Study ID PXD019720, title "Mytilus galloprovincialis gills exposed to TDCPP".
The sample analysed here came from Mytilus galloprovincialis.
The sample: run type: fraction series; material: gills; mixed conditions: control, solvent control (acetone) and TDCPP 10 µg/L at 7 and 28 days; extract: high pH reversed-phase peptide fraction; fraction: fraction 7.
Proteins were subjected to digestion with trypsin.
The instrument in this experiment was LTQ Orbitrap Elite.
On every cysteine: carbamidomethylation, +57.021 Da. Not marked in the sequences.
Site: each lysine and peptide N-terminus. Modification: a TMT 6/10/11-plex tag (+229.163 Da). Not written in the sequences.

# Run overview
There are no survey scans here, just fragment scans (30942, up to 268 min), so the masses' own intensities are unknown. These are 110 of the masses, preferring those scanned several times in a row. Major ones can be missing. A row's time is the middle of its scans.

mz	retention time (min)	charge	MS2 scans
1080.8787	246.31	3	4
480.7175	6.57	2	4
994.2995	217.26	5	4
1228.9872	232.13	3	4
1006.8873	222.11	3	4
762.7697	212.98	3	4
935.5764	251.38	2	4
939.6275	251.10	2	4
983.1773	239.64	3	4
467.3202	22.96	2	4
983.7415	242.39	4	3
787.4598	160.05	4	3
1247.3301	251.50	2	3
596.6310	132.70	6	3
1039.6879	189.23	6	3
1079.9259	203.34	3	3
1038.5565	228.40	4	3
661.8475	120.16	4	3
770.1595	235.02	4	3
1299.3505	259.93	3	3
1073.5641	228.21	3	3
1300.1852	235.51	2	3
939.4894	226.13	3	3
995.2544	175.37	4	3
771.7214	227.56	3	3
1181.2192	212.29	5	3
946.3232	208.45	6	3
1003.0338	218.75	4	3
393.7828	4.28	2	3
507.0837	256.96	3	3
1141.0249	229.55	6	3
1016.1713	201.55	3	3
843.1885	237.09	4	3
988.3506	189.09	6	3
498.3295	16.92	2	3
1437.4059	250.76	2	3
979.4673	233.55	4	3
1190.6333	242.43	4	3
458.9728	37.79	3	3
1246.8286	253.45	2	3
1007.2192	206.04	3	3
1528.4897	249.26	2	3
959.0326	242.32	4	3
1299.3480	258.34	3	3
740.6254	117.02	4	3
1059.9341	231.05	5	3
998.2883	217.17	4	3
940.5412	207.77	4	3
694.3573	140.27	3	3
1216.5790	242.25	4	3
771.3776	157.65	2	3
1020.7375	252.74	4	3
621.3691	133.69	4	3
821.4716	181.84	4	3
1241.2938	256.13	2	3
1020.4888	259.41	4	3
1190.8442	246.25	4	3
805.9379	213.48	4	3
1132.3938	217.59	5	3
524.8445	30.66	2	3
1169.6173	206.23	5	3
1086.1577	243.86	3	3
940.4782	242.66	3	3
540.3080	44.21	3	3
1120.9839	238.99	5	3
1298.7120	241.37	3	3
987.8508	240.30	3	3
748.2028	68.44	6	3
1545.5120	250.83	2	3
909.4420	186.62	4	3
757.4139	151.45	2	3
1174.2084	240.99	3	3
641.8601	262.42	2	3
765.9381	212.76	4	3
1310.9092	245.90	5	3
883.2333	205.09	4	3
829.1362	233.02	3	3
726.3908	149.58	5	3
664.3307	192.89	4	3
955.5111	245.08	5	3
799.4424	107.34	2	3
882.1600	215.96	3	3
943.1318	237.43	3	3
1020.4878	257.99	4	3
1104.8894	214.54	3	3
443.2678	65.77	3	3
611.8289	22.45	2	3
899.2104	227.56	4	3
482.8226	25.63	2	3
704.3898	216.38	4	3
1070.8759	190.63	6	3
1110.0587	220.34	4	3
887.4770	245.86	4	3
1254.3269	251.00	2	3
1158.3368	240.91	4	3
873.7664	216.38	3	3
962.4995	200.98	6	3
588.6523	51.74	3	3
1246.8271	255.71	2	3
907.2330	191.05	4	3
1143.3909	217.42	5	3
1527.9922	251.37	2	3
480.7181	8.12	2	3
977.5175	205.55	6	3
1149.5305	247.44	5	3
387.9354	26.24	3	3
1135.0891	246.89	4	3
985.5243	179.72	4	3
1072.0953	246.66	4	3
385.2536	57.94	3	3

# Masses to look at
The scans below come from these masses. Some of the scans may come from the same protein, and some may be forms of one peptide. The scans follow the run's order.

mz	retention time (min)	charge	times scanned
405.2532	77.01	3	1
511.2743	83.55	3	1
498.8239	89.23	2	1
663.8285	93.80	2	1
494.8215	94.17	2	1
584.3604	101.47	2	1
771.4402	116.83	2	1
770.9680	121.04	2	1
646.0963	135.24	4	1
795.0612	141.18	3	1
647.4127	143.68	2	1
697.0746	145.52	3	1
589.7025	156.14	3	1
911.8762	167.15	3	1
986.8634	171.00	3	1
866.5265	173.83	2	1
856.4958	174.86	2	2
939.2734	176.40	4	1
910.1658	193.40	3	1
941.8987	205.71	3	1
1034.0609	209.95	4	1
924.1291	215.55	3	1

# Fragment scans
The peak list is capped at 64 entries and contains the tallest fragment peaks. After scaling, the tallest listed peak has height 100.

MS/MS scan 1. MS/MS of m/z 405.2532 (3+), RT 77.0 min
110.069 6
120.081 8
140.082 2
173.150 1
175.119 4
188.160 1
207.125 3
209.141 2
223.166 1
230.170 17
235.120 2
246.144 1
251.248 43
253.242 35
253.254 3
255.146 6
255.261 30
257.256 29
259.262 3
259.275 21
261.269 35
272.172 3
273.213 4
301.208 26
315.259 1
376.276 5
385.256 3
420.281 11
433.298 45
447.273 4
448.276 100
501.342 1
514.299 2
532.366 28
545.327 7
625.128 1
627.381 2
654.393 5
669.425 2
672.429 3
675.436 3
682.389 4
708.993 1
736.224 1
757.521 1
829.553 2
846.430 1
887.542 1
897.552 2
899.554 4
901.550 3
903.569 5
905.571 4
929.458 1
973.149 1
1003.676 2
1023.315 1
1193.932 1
Best hit: AFPHVGK - very strong
Marked peaks: 448.28: b2, 433.30: y2, 532.37: y3, 301.21: b1, 230.17: cleaved tag, 420.28: a2, 120.08: imm F, 545.33: b3, 110.07: imm H, 654.39: a4, 376.28: y1, 682.39: b4, 273.21: a1, 207.13: int. PH-CO, 235.12: int. PH, 669.43: y4

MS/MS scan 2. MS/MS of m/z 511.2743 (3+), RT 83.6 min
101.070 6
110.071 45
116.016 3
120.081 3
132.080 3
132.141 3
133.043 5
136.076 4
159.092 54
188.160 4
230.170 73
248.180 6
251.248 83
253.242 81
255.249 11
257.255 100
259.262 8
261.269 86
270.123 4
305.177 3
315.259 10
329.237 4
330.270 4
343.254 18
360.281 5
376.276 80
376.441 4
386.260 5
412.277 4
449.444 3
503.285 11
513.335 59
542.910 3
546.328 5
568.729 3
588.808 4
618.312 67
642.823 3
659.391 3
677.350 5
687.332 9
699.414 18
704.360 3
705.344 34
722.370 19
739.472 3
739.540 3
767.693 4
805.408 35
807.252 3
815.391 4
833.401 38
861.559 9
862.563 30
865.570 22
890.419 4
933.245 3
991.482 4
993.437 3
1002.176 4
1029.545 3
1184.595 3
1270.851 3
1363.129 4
Best hit: LCDSQWHK - very strong
Marked peaks: 376.28: y1, 230.17: cleaved tag, 618.31: b3, 513.34: y2, 159.09: imm W, 110.07: imm H, 833.40: b5, 805.41: a5, 705.34: b4, 699.41: y3, 343.25: b1, 503.29: b2, 315.26: a1, 687.33: b4-H2O, 101.07: imm Q, 133.04: imm C(cam), 677.35: a4, 815.39: b5-H2O

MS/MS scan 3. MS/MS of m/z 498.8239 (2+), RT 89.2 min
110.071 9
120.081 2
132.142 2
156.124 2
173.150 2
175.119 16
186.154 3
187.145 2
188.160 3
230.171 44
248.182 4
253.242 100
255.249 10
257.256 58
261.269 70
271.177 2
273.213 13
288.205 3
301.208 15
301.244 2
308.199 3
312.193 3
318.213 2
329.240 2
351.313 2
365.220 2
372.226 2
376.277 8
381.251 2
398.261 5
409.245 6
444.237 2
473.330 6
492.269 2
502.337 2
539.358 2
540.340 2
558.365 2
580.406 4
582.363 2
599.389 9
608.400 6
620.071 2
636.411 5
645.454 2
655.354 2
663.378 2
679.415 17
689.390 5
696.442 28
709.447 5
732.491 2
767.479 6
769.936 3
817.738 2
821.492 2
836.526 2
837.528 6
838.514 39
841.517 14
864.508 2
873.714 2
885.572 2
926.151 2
Best hit: APPITLR - very strong
Marked peaks: 230.17: cleaved tag, 696.44: y6, 679.42: y6-NH3, 175.12: y1, 301.21: b1, 273.21: a1, 599.39: y5, 409.25: int. PPIT, 608.40: b4, 709.45: b5, 398.26: b2, 580.41: a4, 308.20: int. PPI, 288.21: y2, 312.19: int. PIT, 502.34: y4, 582.36: y5-NH3, 372.23: y3-NH3, 271.18: y2-NH3

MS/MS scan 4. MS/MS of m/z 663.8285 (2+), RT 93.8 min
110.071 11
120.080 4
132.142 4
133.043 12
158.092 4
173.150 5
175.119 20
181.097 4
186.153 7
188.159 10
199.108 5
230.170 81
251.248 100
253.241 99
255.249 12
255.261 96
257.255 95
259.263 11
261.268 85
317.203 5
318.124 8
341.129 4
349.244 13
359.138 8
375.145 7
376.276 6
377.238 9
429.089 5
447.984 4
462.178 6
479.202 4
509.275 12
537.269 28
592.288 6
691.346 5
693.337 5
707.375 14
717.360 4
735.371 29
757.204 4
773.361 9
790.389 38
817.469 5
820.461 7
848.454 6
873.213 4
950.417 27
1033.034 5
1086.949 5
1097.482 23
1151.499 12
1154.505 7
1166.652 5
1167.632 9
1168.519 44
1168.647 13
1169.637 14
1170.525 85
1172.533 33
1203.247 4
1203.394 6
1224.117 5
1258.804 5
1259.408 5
Best hit: FCPTLSGCR - very strong
Marked peaks: 230.17: cleaved tag, 790.39: y7, 735.37: b4, 537.27: b2, 950.42: y8, 175.12: y1, 707.38: a4, 349.24: a1, 133.04: imm C(cam), 509.28: a2, 377.24: b1, 773.36: y7-NH3, 318.12: y2-NH3, 375.15: y3-NH3, 820.46: a5, 848.45: b5, 462.18: y4-NH3, 592.29: y5, 693.34: y6, 120.08: imm F, 479.20: y4, 717.36: b4-H2O, 158.09: y1-NH3

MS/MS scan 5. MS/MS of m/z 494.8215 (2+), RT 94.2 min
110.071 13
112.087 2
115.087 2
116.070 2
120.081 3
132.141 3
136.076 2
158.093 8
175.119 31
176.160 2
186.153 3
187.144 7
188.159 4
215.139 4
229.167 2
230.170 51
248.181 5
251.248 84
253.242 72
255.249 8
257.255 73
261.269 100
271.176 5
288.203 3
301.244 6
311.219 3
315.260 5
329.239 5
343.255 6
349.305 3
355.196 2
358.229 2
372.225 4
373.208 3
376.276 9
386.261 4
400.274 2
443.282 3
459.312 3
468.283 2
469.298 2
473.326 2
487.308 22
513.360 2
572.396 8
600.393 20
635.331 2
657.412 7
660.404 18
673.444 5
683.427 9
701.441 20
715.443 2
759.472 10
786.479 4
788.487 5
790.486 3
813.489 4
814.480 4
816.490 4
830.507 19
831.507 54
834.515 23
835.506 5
Best hit: VGTLTLR - strong
Marked peaks: 230.17: cleaved tag, 175.12: y1, 487.31: b3, 600.39: b4, 701.44: b5, 660.40: y6, 683.43: b5-H2O, 572.40: a4, 158.09: y1-NH3, 301.24: a1, 329.24: b1, 673.44: a5, 271.18: y2-NH3, 386.26: b2, 372.23: y3-NH3, 459.31: a3, 288.20: y2, 373.21: int. GTLT, 112.09: imm R-NH3, 469.30: b3-H2O

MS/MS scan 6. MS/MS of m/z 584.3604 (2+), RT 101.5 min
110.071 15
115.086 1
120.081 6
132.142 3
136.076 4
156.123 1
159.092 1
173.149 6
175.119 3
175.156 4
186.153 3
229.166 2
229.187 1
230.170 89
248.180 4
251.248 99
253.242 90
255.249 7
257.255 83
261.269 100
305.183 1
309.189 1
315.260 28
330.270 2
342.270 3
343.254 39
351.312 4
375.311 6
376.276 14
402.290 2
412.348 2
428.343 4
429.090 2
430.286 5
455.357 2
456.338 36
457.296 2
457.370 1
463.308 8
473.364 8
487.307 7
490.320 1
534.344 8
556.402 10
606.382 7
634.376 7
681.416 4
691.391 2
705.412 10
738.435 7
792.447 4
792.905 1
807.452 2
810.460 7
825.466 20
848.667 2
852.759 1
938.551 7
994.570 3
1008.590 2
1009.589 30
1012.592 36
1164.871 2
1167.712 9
Best hit: LSGFASK - very strong
Marked peaks: 230.17: cleaved tag, 343.25: b1, 315.26: a1, 825.47: y6, 376.28: y1, 705.41: b5, 1167.71: prec, 463.31: y2, 534.34: y3, 487.31: b3, 634.38: b4, 606.38: a4, 738.44: y5, 120.08: imm F, 430.29: b2, 681.42: y4, 792.45: b6, 807.45: y6-H2O, 402.29: a2

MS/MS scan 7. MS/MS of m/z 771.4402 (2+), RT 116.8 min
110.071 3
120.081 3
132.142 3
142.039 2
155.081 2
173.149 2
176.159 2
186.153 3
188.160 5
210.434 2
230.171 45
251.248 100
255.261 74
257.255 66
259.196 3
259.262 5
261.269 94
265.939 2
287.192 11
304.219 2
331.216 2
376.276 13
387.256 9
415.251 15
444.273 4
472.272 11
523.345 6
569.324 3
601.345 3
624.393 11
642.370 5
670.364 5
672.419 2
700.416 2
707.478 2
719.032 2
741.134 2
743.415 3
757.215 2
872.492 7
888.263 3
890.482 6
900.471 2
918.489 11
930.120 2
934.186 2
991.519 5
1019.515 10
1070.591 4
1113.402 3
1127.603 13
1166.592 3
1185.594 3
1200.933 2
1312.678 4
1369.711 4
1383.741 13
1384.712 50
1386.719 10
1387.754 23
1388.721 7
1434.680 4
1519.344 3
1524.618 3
Best hit: GQGPTTFTFK - very strong
Marked peaks: 230.17: cleaved tag, 415.25: b2, 376.28: y1, 472.27: b3, 918.49: b7, 624.39: y3, 287.19: b1, 387.26: a2, 523.35: y2, 444.27: a3, 569.32: b4, 120.08: imm F, 259.20: a1, 900.47: b7-H2O

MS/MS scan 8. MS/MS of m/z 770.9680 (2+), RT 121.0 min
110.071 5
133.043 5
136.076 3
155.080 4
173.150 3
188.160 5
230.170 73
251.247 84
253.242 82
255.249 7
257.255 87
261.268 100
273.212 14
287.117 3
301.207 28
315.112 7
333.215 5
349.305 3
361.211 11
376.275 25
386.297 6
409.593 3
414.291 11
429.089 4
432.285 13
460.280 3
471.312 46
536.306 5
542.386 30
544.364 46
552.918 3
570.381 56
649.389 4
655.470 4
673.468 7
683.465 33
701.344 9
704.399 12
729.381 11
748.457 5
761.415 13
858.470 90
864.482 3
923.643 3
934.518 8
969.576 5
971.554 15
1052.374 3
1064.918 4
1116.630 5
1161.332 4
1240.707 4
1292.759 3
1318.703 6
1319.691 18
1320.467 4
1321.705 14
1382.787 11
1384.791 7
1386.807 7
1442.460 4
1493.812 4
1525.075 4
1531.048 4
Best hit: ALGVLPGCPAK - very strong
Marked peaks: 858.47: y6, 230.17: cleaved tag, 570.38: b4, 471.31: b3, 544.36: y3, 683.47: b5, 542.39: a4, 301.21: b1, 376.28: y1, 971.55: y7, 273.21: a1, 761.42: y5, 704.40: y4, 414.29: b2, 315.11: int. PGC, 386.30: a2, 133.04: imm C(cam), 655.47: a5

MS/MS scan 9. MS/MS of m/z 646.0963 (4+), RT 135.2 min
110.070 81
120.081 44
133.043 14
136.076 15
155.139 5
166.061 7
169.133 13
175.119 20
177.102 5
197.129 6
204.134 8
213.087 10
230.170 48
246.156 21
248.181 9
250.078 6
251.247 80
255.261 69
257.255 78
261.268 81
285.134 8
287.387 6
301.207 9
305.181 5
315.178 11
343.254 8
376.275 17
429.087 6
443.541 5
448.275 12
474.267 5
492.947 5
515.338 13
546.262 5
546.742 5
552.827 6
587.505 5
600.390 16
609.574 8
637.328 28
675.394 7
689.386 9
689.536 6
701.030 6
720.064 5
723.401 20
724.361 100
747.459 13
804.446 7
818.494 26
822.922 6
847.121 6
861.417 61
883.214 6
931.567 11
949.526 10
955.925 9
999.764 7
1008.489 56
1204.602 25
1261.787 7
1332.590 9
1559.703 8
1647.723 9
Best hit: AFSKPDLCPVFHSYVEAR - very strong
Marked peaks: 724.36: y6, 110.07: imm H, 861.42: y7, 1008.49: y8, 230.17: cleaved tag, 120.08: imm F, 637.33: y5, 1204.60: y10, 246.16: y2, 175.12: y1, 136.08: imm Y, 133.04: imm C(cam), 448.28: b2, 689.39: b8++, 301.21: b1, 552.83: b6++, 474.27: y4

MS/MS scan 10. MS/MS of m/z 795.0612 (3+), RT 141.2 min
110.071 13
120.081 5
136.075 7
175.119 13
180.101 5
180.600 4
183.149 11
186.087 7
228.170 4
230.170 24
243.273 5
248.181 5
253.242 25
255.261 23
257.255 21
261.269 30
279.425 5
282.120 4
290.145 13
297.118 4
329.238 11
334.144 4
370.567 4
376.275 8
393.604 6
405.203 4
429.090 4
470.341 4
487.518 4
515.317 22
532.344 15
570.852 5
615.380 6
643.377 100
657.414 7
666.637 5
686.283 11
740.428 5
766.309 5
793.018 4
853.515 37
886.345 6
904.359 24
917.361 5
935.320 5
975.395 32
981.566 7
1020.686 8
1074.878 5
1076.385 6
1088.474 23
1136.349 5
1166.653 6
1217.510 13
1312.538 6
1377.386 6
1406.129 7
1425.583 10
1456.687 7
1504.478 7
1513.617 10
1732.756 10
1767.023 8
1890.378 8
Best hit: VWQPLQANELASMSGHDDR - very strong
Marked peaks: 643.38: b3, 853.52: b5, 975.40: y9, 230.17: cleaved tag, 904.36: y8, 1088.47: y10, 515.32: b2, 175.12: y1, 1217.51: y11, 110.07: imm H, 290.15: y2, 329.24: b1, 686.28: y6, 1513.62: y14-NH3, 186.09: int. AN, 981.57: b6, 615.38: a3, 1166.65: b8, 886.35: y8-H2O, 740.43: b4, 282.12: int. SGH

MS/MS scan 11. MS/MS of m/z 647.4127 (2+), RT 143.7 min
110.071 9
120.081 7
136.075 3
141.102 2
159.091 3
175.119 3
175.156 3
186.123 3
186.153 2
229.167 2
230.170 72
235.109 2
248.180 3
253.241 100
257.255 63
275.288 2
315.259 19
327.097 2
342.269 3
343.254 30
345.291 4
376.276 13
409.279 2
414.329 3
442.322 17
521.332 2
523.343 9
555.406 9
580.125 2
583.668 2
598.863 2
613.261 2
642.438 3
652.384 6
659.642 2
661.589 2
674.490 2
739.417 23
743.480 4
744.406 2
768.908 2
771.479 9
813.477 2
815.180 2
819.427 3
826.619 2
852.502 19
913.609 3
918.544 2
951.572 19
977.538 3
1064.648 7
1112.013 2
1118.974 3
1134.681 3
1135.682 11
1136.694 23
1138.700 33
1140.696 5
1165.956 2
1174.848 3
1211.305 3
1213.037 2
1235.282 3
Best hit: IVLSEFK - strong / LVISEFK - very weak
The sequence fits with Ile and with Leu.
Marked peaks, assuming the first: 230.17: cleaved tag, 343.25: b1, 739.42: y4, 951.57: y6, 315.26: a1, 852.50: y5, 442.32: b2, 376.28: y1, 523.34: y2, 555.41: b3, 771.48: b5, 120.08: imm F, 652.38: y3, 414.33: a2, 642.44: b4, 918.54: b6

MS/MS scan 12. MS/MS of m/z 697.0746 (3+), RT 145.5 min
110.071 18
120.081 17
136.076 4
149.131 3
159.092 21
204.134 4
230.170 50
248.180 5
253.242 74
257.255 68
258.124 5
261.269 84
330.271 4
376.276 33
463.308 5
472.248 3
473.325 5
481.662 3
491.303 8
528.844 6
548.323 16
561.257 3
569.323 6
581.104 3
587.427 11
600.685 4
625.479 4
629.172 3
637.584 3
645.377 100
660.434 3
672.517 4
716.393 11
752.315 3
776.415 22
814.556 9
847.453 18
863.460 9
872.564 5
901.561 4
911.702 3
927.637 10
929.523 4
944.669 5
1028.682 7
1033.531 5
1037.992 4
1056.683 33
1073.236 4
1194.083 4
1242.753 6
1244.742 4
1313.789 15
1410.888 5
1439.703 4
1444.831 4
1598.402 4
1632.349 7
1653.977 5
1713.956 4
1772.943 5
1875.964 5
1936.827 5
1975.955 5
Best hit: KLNLEWAMPGDK - very strong
Marked peaks: 645.38: y4, 230.17: cleaved tag, 376.28: y1, 1056.68: b5, 776.42: y5, 159.09: imm W, 847.45: y6, 548.32: y3, 1313.79: b7, 587.43: b1, 927.64: b4, 814.56: b3, 491.30: y2, 1028.68: a5, 528.84: b5++, 1242.75: b6, 1033.53: y7, 672.52: a2, 1444.83: b8

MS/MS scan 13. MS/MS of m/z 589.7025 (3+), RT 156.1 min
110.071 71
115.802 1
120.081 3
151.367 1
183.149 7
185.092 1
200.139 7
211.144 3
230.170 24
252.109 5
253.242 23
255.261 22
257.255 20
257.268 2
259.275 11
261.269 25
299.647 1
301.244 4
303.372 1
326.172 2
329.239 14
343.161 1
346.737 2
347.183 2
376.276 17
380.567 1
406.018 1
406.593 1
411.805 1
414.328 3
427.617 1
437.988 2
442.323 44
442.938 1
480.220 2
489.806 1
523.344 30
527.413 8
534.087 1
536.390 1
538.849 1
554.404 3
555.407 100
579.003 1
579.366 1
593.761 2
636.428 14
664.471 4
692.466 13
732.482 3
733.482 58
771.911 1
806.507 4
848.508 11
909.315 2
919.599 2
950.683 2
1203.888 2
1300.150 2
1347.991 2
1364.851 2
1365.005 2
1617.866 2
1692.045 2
Best hit: VLLHNIDPLFK - very strong
Marked peaks: 555.41: b3, 110.07: imm H, 733.48: y4, 442.32: b2, 523.34: y2, 230.17: cleaved tag, 376.28: y1, 329.24: b1, 636.43: y3, 692.47: b4, 848.51: y5, 527.41: a3, 183.15: int. PL-CO, 252.11: int. HN, 301.24: a1, 664.47: a4, 806.51: b5, 211.14: int. PL, 414.33: a2, 120.08: imm F, 346.74: b4++, 480.22: int. HNID, 326.17: int. IDP, 919.60: b6, 343.16: int. NID

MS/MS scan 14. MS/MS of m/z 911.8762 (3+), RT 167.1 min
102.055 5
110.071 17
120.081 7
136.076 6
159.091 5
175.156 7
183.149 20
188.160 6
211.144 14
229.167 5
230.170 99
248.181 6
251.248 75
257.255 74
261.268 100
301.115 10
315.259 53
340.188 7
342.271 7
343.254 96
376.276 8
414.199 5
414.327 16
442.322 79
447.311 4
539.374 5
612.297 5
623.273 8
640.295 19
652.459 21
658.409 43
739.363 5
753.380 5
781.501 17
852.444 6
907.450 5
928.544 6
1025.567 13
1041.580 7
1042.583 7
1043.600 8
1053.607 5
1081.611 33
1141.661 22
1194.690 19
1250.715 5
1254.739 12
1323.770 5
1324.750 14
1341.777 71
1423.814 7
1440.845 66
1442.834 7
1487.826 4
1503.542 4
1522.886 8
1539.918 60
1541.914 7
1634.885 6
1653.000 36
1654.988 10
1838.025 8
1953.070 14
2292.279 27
Best hit: IVPLENGEIVVSLVNNRPNAK - very strong
Marked peaks: 230.17: cleaved tag, 343.25: b1, 442.32: b2, 1341.78: y10, 1440.85: y11, 1539.92: y12, 315.26: a1, 658.41: y4, 1653.00: y13, 1081.61: b8, 2292.28: y19, 1141.66: y8, 652.46: b4, 183.15: int. PL-CO, 1194.69: b9, 640.30: int. PLENGE, 781.50: b5, 414.33: a2, 211.14: int. PL, 1324.75: y10-NH3, 1025.57: y7-NH3, 1254.74: y9, 301.12: int. ENG, 376.28: y1, 1522.89: y12-NH3, 1423.81: y11-NH3, 1042.58: y7, 1041.58: y17++, 340.19: int. PLE, 928.54: y6, 102.06: imm E, 1053.61: a8, 539.37: b3, 414.20: int. LENG, 1323.77: y10-H2O, 447.31: y2

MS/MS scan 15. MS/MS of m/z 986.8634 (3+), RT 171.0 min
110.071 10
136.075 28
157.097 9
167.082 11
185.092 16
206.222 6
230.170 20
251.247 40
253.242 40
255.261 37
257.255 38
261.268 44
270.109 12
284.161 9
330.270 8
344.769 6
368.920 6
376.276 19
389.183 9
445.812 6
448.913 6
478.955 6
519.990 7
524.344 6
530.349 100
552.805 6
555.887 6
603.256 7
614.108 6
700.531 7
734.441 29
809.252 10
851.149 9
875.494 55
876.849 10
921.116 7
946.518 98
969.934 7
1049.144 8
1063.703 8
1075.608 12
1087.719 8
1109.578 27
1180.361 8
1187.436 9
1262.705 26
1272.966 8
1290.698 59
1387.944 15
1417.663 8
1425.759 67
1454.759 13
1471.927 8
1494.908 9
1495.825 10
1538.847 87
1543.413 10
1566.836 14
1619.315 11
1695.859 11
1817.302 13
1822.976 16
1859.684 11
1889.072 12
Best hit: RFVAGDISTNYLPSVYPDGFPGK - strong
Marked peaks: 530.35: y3, 946.52: y7, 1538.85: a12, 1290.70: b10, 875.49: b6, 734.44: y5, 136.08: imm Y, 1109.58: y8, 1262.71: a10, 230.17: cleaved tag, 376.28: y1, 1566.84: b12, 270.11: int. PDG, 1075.61: b8, 284.16: int. PSV

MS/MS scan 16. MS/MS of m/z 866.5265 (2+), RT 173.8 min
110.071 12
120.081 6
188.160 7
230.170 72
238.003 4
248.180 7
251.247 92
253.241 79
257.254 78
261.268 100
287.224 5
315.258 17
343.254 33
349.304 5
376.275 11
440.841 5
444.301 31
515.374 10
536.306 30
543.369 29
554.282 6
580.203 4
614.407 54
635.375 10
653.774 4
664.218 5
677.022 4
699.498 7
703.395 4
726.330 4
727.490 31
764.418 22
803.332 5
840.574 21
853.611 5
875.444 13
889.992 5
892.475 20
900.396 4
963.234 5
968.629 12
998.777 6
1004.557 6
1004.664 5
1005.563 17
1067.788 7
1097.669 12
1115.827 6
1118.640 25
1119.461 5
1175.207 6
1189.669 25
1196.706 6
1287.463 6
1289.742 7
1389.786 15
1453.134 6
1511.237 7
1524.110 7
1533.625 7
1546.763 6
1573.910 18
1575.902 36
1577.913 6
Best hit: LTVALLQEVCK - very strong
Marked peaks: 230.17: cleaved tag, 614.41: b4, 343.25: b1, 727.49: b5, 444.30: b2, 536.31: y2, 543.37: b3, 1118.64: y7, 1189.67: y8, 764.42: y4, 840.57: b6, 892.48: y5, 315.26: a1, 1005.56: y6, 1389.79: y10, 875.44: y5-NH3, 1097.67: b8, 968.63: b7, 376.28: y1, 635.38: y3, 515.37: a3, 699.50: a5

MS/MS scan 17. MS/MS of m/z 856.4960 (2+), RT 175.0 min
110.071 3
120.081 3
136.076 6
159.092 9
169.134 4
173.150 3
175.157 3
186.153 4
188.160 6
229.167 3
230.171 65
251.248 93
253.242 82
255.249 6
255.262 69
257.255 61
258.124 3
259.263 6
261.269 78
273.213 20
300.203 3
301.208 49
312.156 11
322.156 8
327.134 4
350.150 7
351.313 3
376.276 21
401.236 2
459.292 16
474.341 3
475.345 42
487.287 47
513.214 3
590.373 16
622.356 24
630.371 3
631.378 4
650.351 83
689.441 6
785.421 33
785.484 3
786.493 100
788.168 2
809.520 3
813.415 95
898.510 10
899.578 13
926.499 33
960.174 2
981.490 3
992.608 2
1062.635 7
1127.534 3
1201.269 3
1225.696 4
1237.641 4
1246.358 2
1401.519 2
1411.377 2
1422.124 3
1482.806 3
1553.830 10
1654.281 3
Best hit: AWYYIPVDVK - very strong
Marked peaks: 786.49: y5, 813.42: b4, 650.35: b3, 230.17: cleaved tag, 301.21: b1, 487.29: b2, 475.35: y2, 785.42: a4, 926.50: b5, 622.36: a3, 376.28: y1, 273.21: a1, 459.29: a2, 590.37: y3, 899.58: y6, 312.16: int. PVD, 898.51: a5, 159.09: imm W, 322.16: int. WY-CO, 350.15: int. WY, 1062.64: y7, 136.08: imm Y, 689.44: y4, 1237.64: b8, 327.13: int. YY, 1225.70: y8, 513.21: int. WYY

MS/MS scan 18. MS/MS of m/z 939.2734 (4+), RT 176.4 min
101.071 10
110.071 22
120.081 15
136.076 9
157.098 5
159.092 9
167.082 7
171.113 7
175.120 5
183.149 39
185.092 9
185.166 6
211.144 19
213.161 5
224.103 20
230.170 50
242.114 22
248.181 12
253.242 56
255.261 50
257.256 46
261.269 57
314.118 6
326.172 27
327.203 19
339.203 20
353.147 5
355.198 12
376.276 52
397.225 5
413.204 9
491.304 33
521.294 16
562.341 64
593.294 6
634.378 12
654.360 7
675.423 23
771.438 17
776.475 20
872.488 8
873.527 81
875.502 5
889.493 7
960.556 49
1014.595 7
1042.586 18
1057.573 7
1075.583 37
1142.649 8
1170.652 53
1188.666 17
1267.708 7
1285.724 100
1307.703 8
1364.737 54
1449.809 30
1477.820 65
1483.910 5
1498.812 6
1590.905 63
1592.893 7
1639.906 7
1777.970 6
Best hit: YQIHTGLQHGIIWPLQPSGLPLDSPTIADK - very strong
Marked peaks: 1285.72: y10, 873.53: y6, 1477.82: b11, 562.34: y3, 1590.91: b12, 1364.74: b10, 1170.65: b8, 376.28: y1, 230.17: cleaved tag, 960.56: y7, 183.15: int. PL-CO, 1075.58: y8, 491.30: y2, 326.17: int. PLD, 675.42: y4, 242.11: int. PSG, 110.07: imm H, 776.48: y5, 339.20: int. PLQ, 224.10: int. PSG-H2O, 211.14: int. PL, 1042.59: b7, 771.44: b4, 1188.67: y9, 521.29: b2, 355.20: int. PSGL, 634.38: b3, 101.07: imm Q, 413.20: int. PLDS, 159.09: imm W, 185.09: int. PS, 136.08: imm Y, 1142.65: a8, 1307.70: b9, 872.49: b5, 1639.91: y14, 654.36: b9++, 1267.71: y10-H2O, 1014.60: a7, 167.08: int. PS-H2O, 171.11: int. GL, 1057.57: y8-H2O, 397.23: int. IWP, 157.10: int. PS-CO

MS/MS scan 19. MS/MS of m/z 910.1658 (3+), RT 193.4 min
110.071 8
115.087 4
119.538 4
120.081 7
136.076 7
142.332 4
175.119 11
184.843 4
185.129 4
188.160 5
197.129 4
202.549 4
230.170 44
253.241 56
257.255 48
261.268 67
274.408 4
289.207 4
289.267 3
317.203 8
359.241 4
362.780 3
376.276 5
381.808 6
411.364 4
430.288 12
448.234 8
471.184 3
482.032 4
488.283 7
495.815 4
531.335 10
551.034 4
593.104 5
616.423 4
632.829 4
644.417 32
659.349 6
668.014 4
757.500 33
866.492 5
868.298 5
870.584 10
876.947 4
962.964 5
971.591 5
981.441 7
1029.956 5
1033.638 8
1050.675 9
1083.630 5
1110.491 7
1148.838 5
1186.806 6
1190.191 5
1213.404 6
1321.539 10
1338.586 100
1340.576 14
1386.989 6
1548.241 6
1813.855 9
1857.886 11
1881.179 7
Best hit: SITLLLYKPMEGCFEEIAR - very strong
Marked peaks: 1338.59: y11, 230.17: cleaved tag, 757.50: b5, 644.42: b4, 430.29: b2, 175.12: y1, 531.34: b3, 1321.54: y11-NH3, 870.58: b6, 1033.64: b7, 317.20: b1, 136.08: imm Y, 120.08: imm F, 981.44: y8, 488.28: y4, 1110.49: y9, 616.42: a4, 359.24: y3, 289.21: a1

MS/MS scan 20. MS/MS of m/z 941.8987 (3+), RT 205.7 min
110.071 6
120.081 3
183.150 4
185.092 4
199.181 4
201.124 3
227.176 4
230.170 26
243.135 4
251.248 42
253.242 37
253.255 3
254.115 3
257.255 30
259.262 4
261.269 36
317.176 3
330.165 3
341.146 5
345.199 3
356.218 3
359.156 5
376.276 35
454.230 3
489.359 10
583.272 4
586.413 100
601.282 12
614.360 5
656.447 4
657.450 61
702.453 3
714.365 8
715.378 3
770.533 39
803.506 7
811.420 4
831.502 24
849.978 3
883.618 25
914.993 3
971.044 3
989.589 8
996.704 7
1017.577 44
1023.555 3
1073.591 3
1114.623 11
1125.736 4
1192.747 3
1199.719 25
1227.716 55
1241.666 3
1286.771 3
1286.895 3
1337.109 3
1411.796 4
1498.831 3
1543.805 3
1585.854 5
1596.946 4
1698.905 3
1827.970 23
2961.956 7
Best hit: DKEWPLPSSSLEIIIAPLK - very strong
Marked peaks: 586.41: y3, 657.45: y4, 1227.72: b6, 1017.58: b4, 770.53: y5, 376.28: y1, 230.17: cleaved tag, 883.62: y6, 1199.72: a6, 831.50: b3, 601.28: int. PSSSLE, 1114.62: b5, 489.36: y2, 989.59: a4, 803.51: a3, 996.70: y7, 1585.85: b10, 614.36: b6++, 359.16: int. PSSS, 1125.74: y8, 185.09: int. PS, 227.18: int. II, 243.14: int. LE, 1411.80: b8, 199.18: int. II-CO, 1498.83: b9, 702.45: b2, 345.20: b1, 971.04: b13++, 356.22: int. LEI, 330.17: int. SLE, 849.98: b11++, 201.12: int. SL

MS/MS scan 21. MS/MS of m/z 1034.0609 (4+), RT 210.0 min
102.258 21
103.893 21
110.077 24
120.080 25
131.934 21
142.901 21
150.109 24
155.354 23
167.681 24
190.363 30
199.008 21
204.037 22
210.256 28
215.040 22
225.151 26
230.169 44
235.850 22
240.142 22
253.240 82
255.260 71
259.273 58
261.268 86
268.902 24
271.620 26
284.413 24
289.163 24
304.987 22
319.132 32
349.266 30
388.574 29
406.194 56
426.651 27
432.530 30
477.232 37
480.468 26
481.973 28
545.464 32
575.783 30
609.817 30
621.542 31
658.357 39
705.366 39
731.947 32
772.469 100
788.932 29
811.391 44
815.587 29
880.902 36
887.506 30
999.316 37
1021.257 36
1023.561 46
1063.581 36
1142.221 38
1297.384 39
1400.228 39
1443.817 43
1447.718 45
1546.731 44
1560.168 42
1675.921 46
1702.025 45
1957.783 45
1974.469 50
Best hit: unassigned

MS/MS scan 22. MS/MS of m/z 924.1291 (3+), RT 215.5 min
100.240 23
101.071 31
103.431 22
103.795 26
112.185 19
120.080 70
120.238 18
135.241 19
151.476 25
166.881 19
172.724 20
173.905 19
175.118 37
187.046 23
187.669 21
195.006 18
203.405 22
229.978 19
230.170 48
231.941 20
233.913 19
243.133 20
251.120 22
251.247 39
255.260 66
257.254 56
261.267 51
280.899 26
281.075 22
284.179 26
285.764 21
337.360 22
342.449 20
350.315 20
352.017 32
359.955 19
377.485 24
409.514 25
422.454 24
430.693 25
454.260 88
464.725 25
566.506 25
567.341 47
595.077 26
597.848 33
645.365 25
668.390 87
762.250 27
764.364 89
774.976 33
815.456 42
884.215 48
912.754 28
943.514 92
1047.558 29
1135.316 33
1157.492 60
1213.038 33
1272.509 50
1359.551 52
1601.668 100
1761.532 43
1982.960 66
Best hit: SHLTFQLIELSDFMDAQFQDR - very strong
Marked peaks: 1601.67: y13, 943.51: b6, 764.36: y6, 454.26: b2, 668.39: b4, 120.08: imm F, 1157.49: y9, 1359.55: y11, 1272.51: y10, 230.17: cleaved tag, 567.34: b3, 815.46: b5, 175.12: y1, 101.07: imm Q, 284.18: b3++

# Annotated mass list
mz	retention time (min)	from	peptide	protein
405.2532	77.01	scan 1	AFPHVGK	PLAT domain-containing protein (A0A8B6ER29)
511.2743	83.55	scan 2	LCDSQWHK	Laminin, alpha 3/5 (A0A8B6G9Q8)
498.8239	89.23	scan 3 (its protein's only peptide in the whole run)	APPITLR	Eukaryotic translation initiation factor 2A (A0A8B6EZ91) (rests on one peptide)
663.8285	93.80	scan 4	FCPTLSGCR	Laminin, alpha 3/5 (A0A8B6G9Q8)
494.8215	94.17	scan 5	VGTLTLR	Laminin, alpha 3/5 (A0A8B6G9Q8)
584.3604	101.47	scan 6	LSGFASK	Mitochondria-eating protein C-terminal domain-containing protein (A0A3L5TUY9)
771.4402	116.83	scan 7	GQGPTTFTFK	PLAT domain-containing protein (A0A8B6ER29)
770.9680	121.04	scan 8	ALGVLPGCPAK	Laminin, alpha 3/5 (A0A8B6G9Q8)
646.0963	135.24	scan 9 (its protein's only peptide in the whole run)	AFSKPDLCPVFHSYVEAR	UMP-CMP kinase 2, mitochondrial (A0A8B6CN96) (rests on one peptide)
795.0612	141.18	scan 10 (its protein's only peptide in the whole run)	VWQPLQANELASMSGHDDR	Telomerase protein component 1 (A0A8B6DDE1) (rests on one peptide)
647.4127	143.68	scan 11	IVLSEFK	Mitochondria-eating protein C-terminal domain-containing protein (A0A3L5TUY9)
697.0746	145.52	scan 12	KLNLEWAMPGDK	DUF1330 domain-containing protein (A0A8B6EC95)
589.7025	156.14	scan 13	VLLHNIDPLFK	Arylsulfatase B (A0A8B6HDV2)
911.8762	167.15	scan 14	IVPLENGEIVVSLVNNRPNAK	Laminin, alpha 3/5 (A0A8B6G9Q8)
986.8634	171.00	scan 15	RFVAGDISTNYLPSVYPDGFPGK	Propionyl-CoA carboxylase alpha chain, mitochondrial (A0A8B6EHM7)
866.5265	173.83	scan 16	LTVALLQEVCK	DNA helicase (A0A8B6G8E2)
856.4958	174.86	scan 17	AWYYIPVDVK	NADH dehydrogenase [ubiquinone] 1 beta subcomplex subunit 5, mitochondrial (A0A8B6CFT9)
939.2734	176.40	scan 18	YQIHTGLQHGIIWPLQPSGLPLDSPTIADK	Arylsulfatase B (A0A8B6HDV2)
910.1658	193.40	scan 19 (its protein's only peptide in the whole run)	SITLLLYKPMEGCFEEIAR	DNA damage-binding protein 1 (A0A8B6G855) (rests on one peptide)
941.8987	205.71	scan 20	DKEWPLPSSSLEIIIAPLK	DUF1330 domain-containing protein (A0A8B6EC95)
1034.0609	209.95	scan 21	unknown	-
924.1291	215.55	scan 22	SHLTFQLIELSDFMDAQFQDR	DUF1330 domain-containing protein (A0A8B6EC95)

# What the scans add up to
- Scans 1 and 7: 2 peptides of PLAT domain-containing protein (MGAL_10B034120, A0A8B6ER29). These scans cover residues 424-430 and 589-598 of its 918 residues.
- Scans 2, 4, 5, 8 and 14: 5 peptides of Laminin, alpha 3/5 (MGAL_10B077704, A0A8B6G9Q8). These scans cover residues 211-231, 1291-1299, 2785-2791, 3050-3060 and 3555-3562 of its 3651 residues.
- Scans 6 and 11: 2 peptides of Mitochondria-eating protein C-terminal domain-containing protein (AM593_09096, A0A3L5TUY9). These scans cover residues 119-125 and 238-244 of its 352 residues.
- Scans 12, 20 and 22: 3 peptides of DUF1330 domain-containing protein (MGAL_10B028716, A0A8B6EC95). These scans cover residues 19-30, 120-138 and 144-164 of its 251 residues.
- Scans 13 and 18: 2 peptides of Arylsulfatase B (MGAL_10B003048, A0A8B6HDV2). These scans cover residues 73-102 and 353-363 of its 482 residues.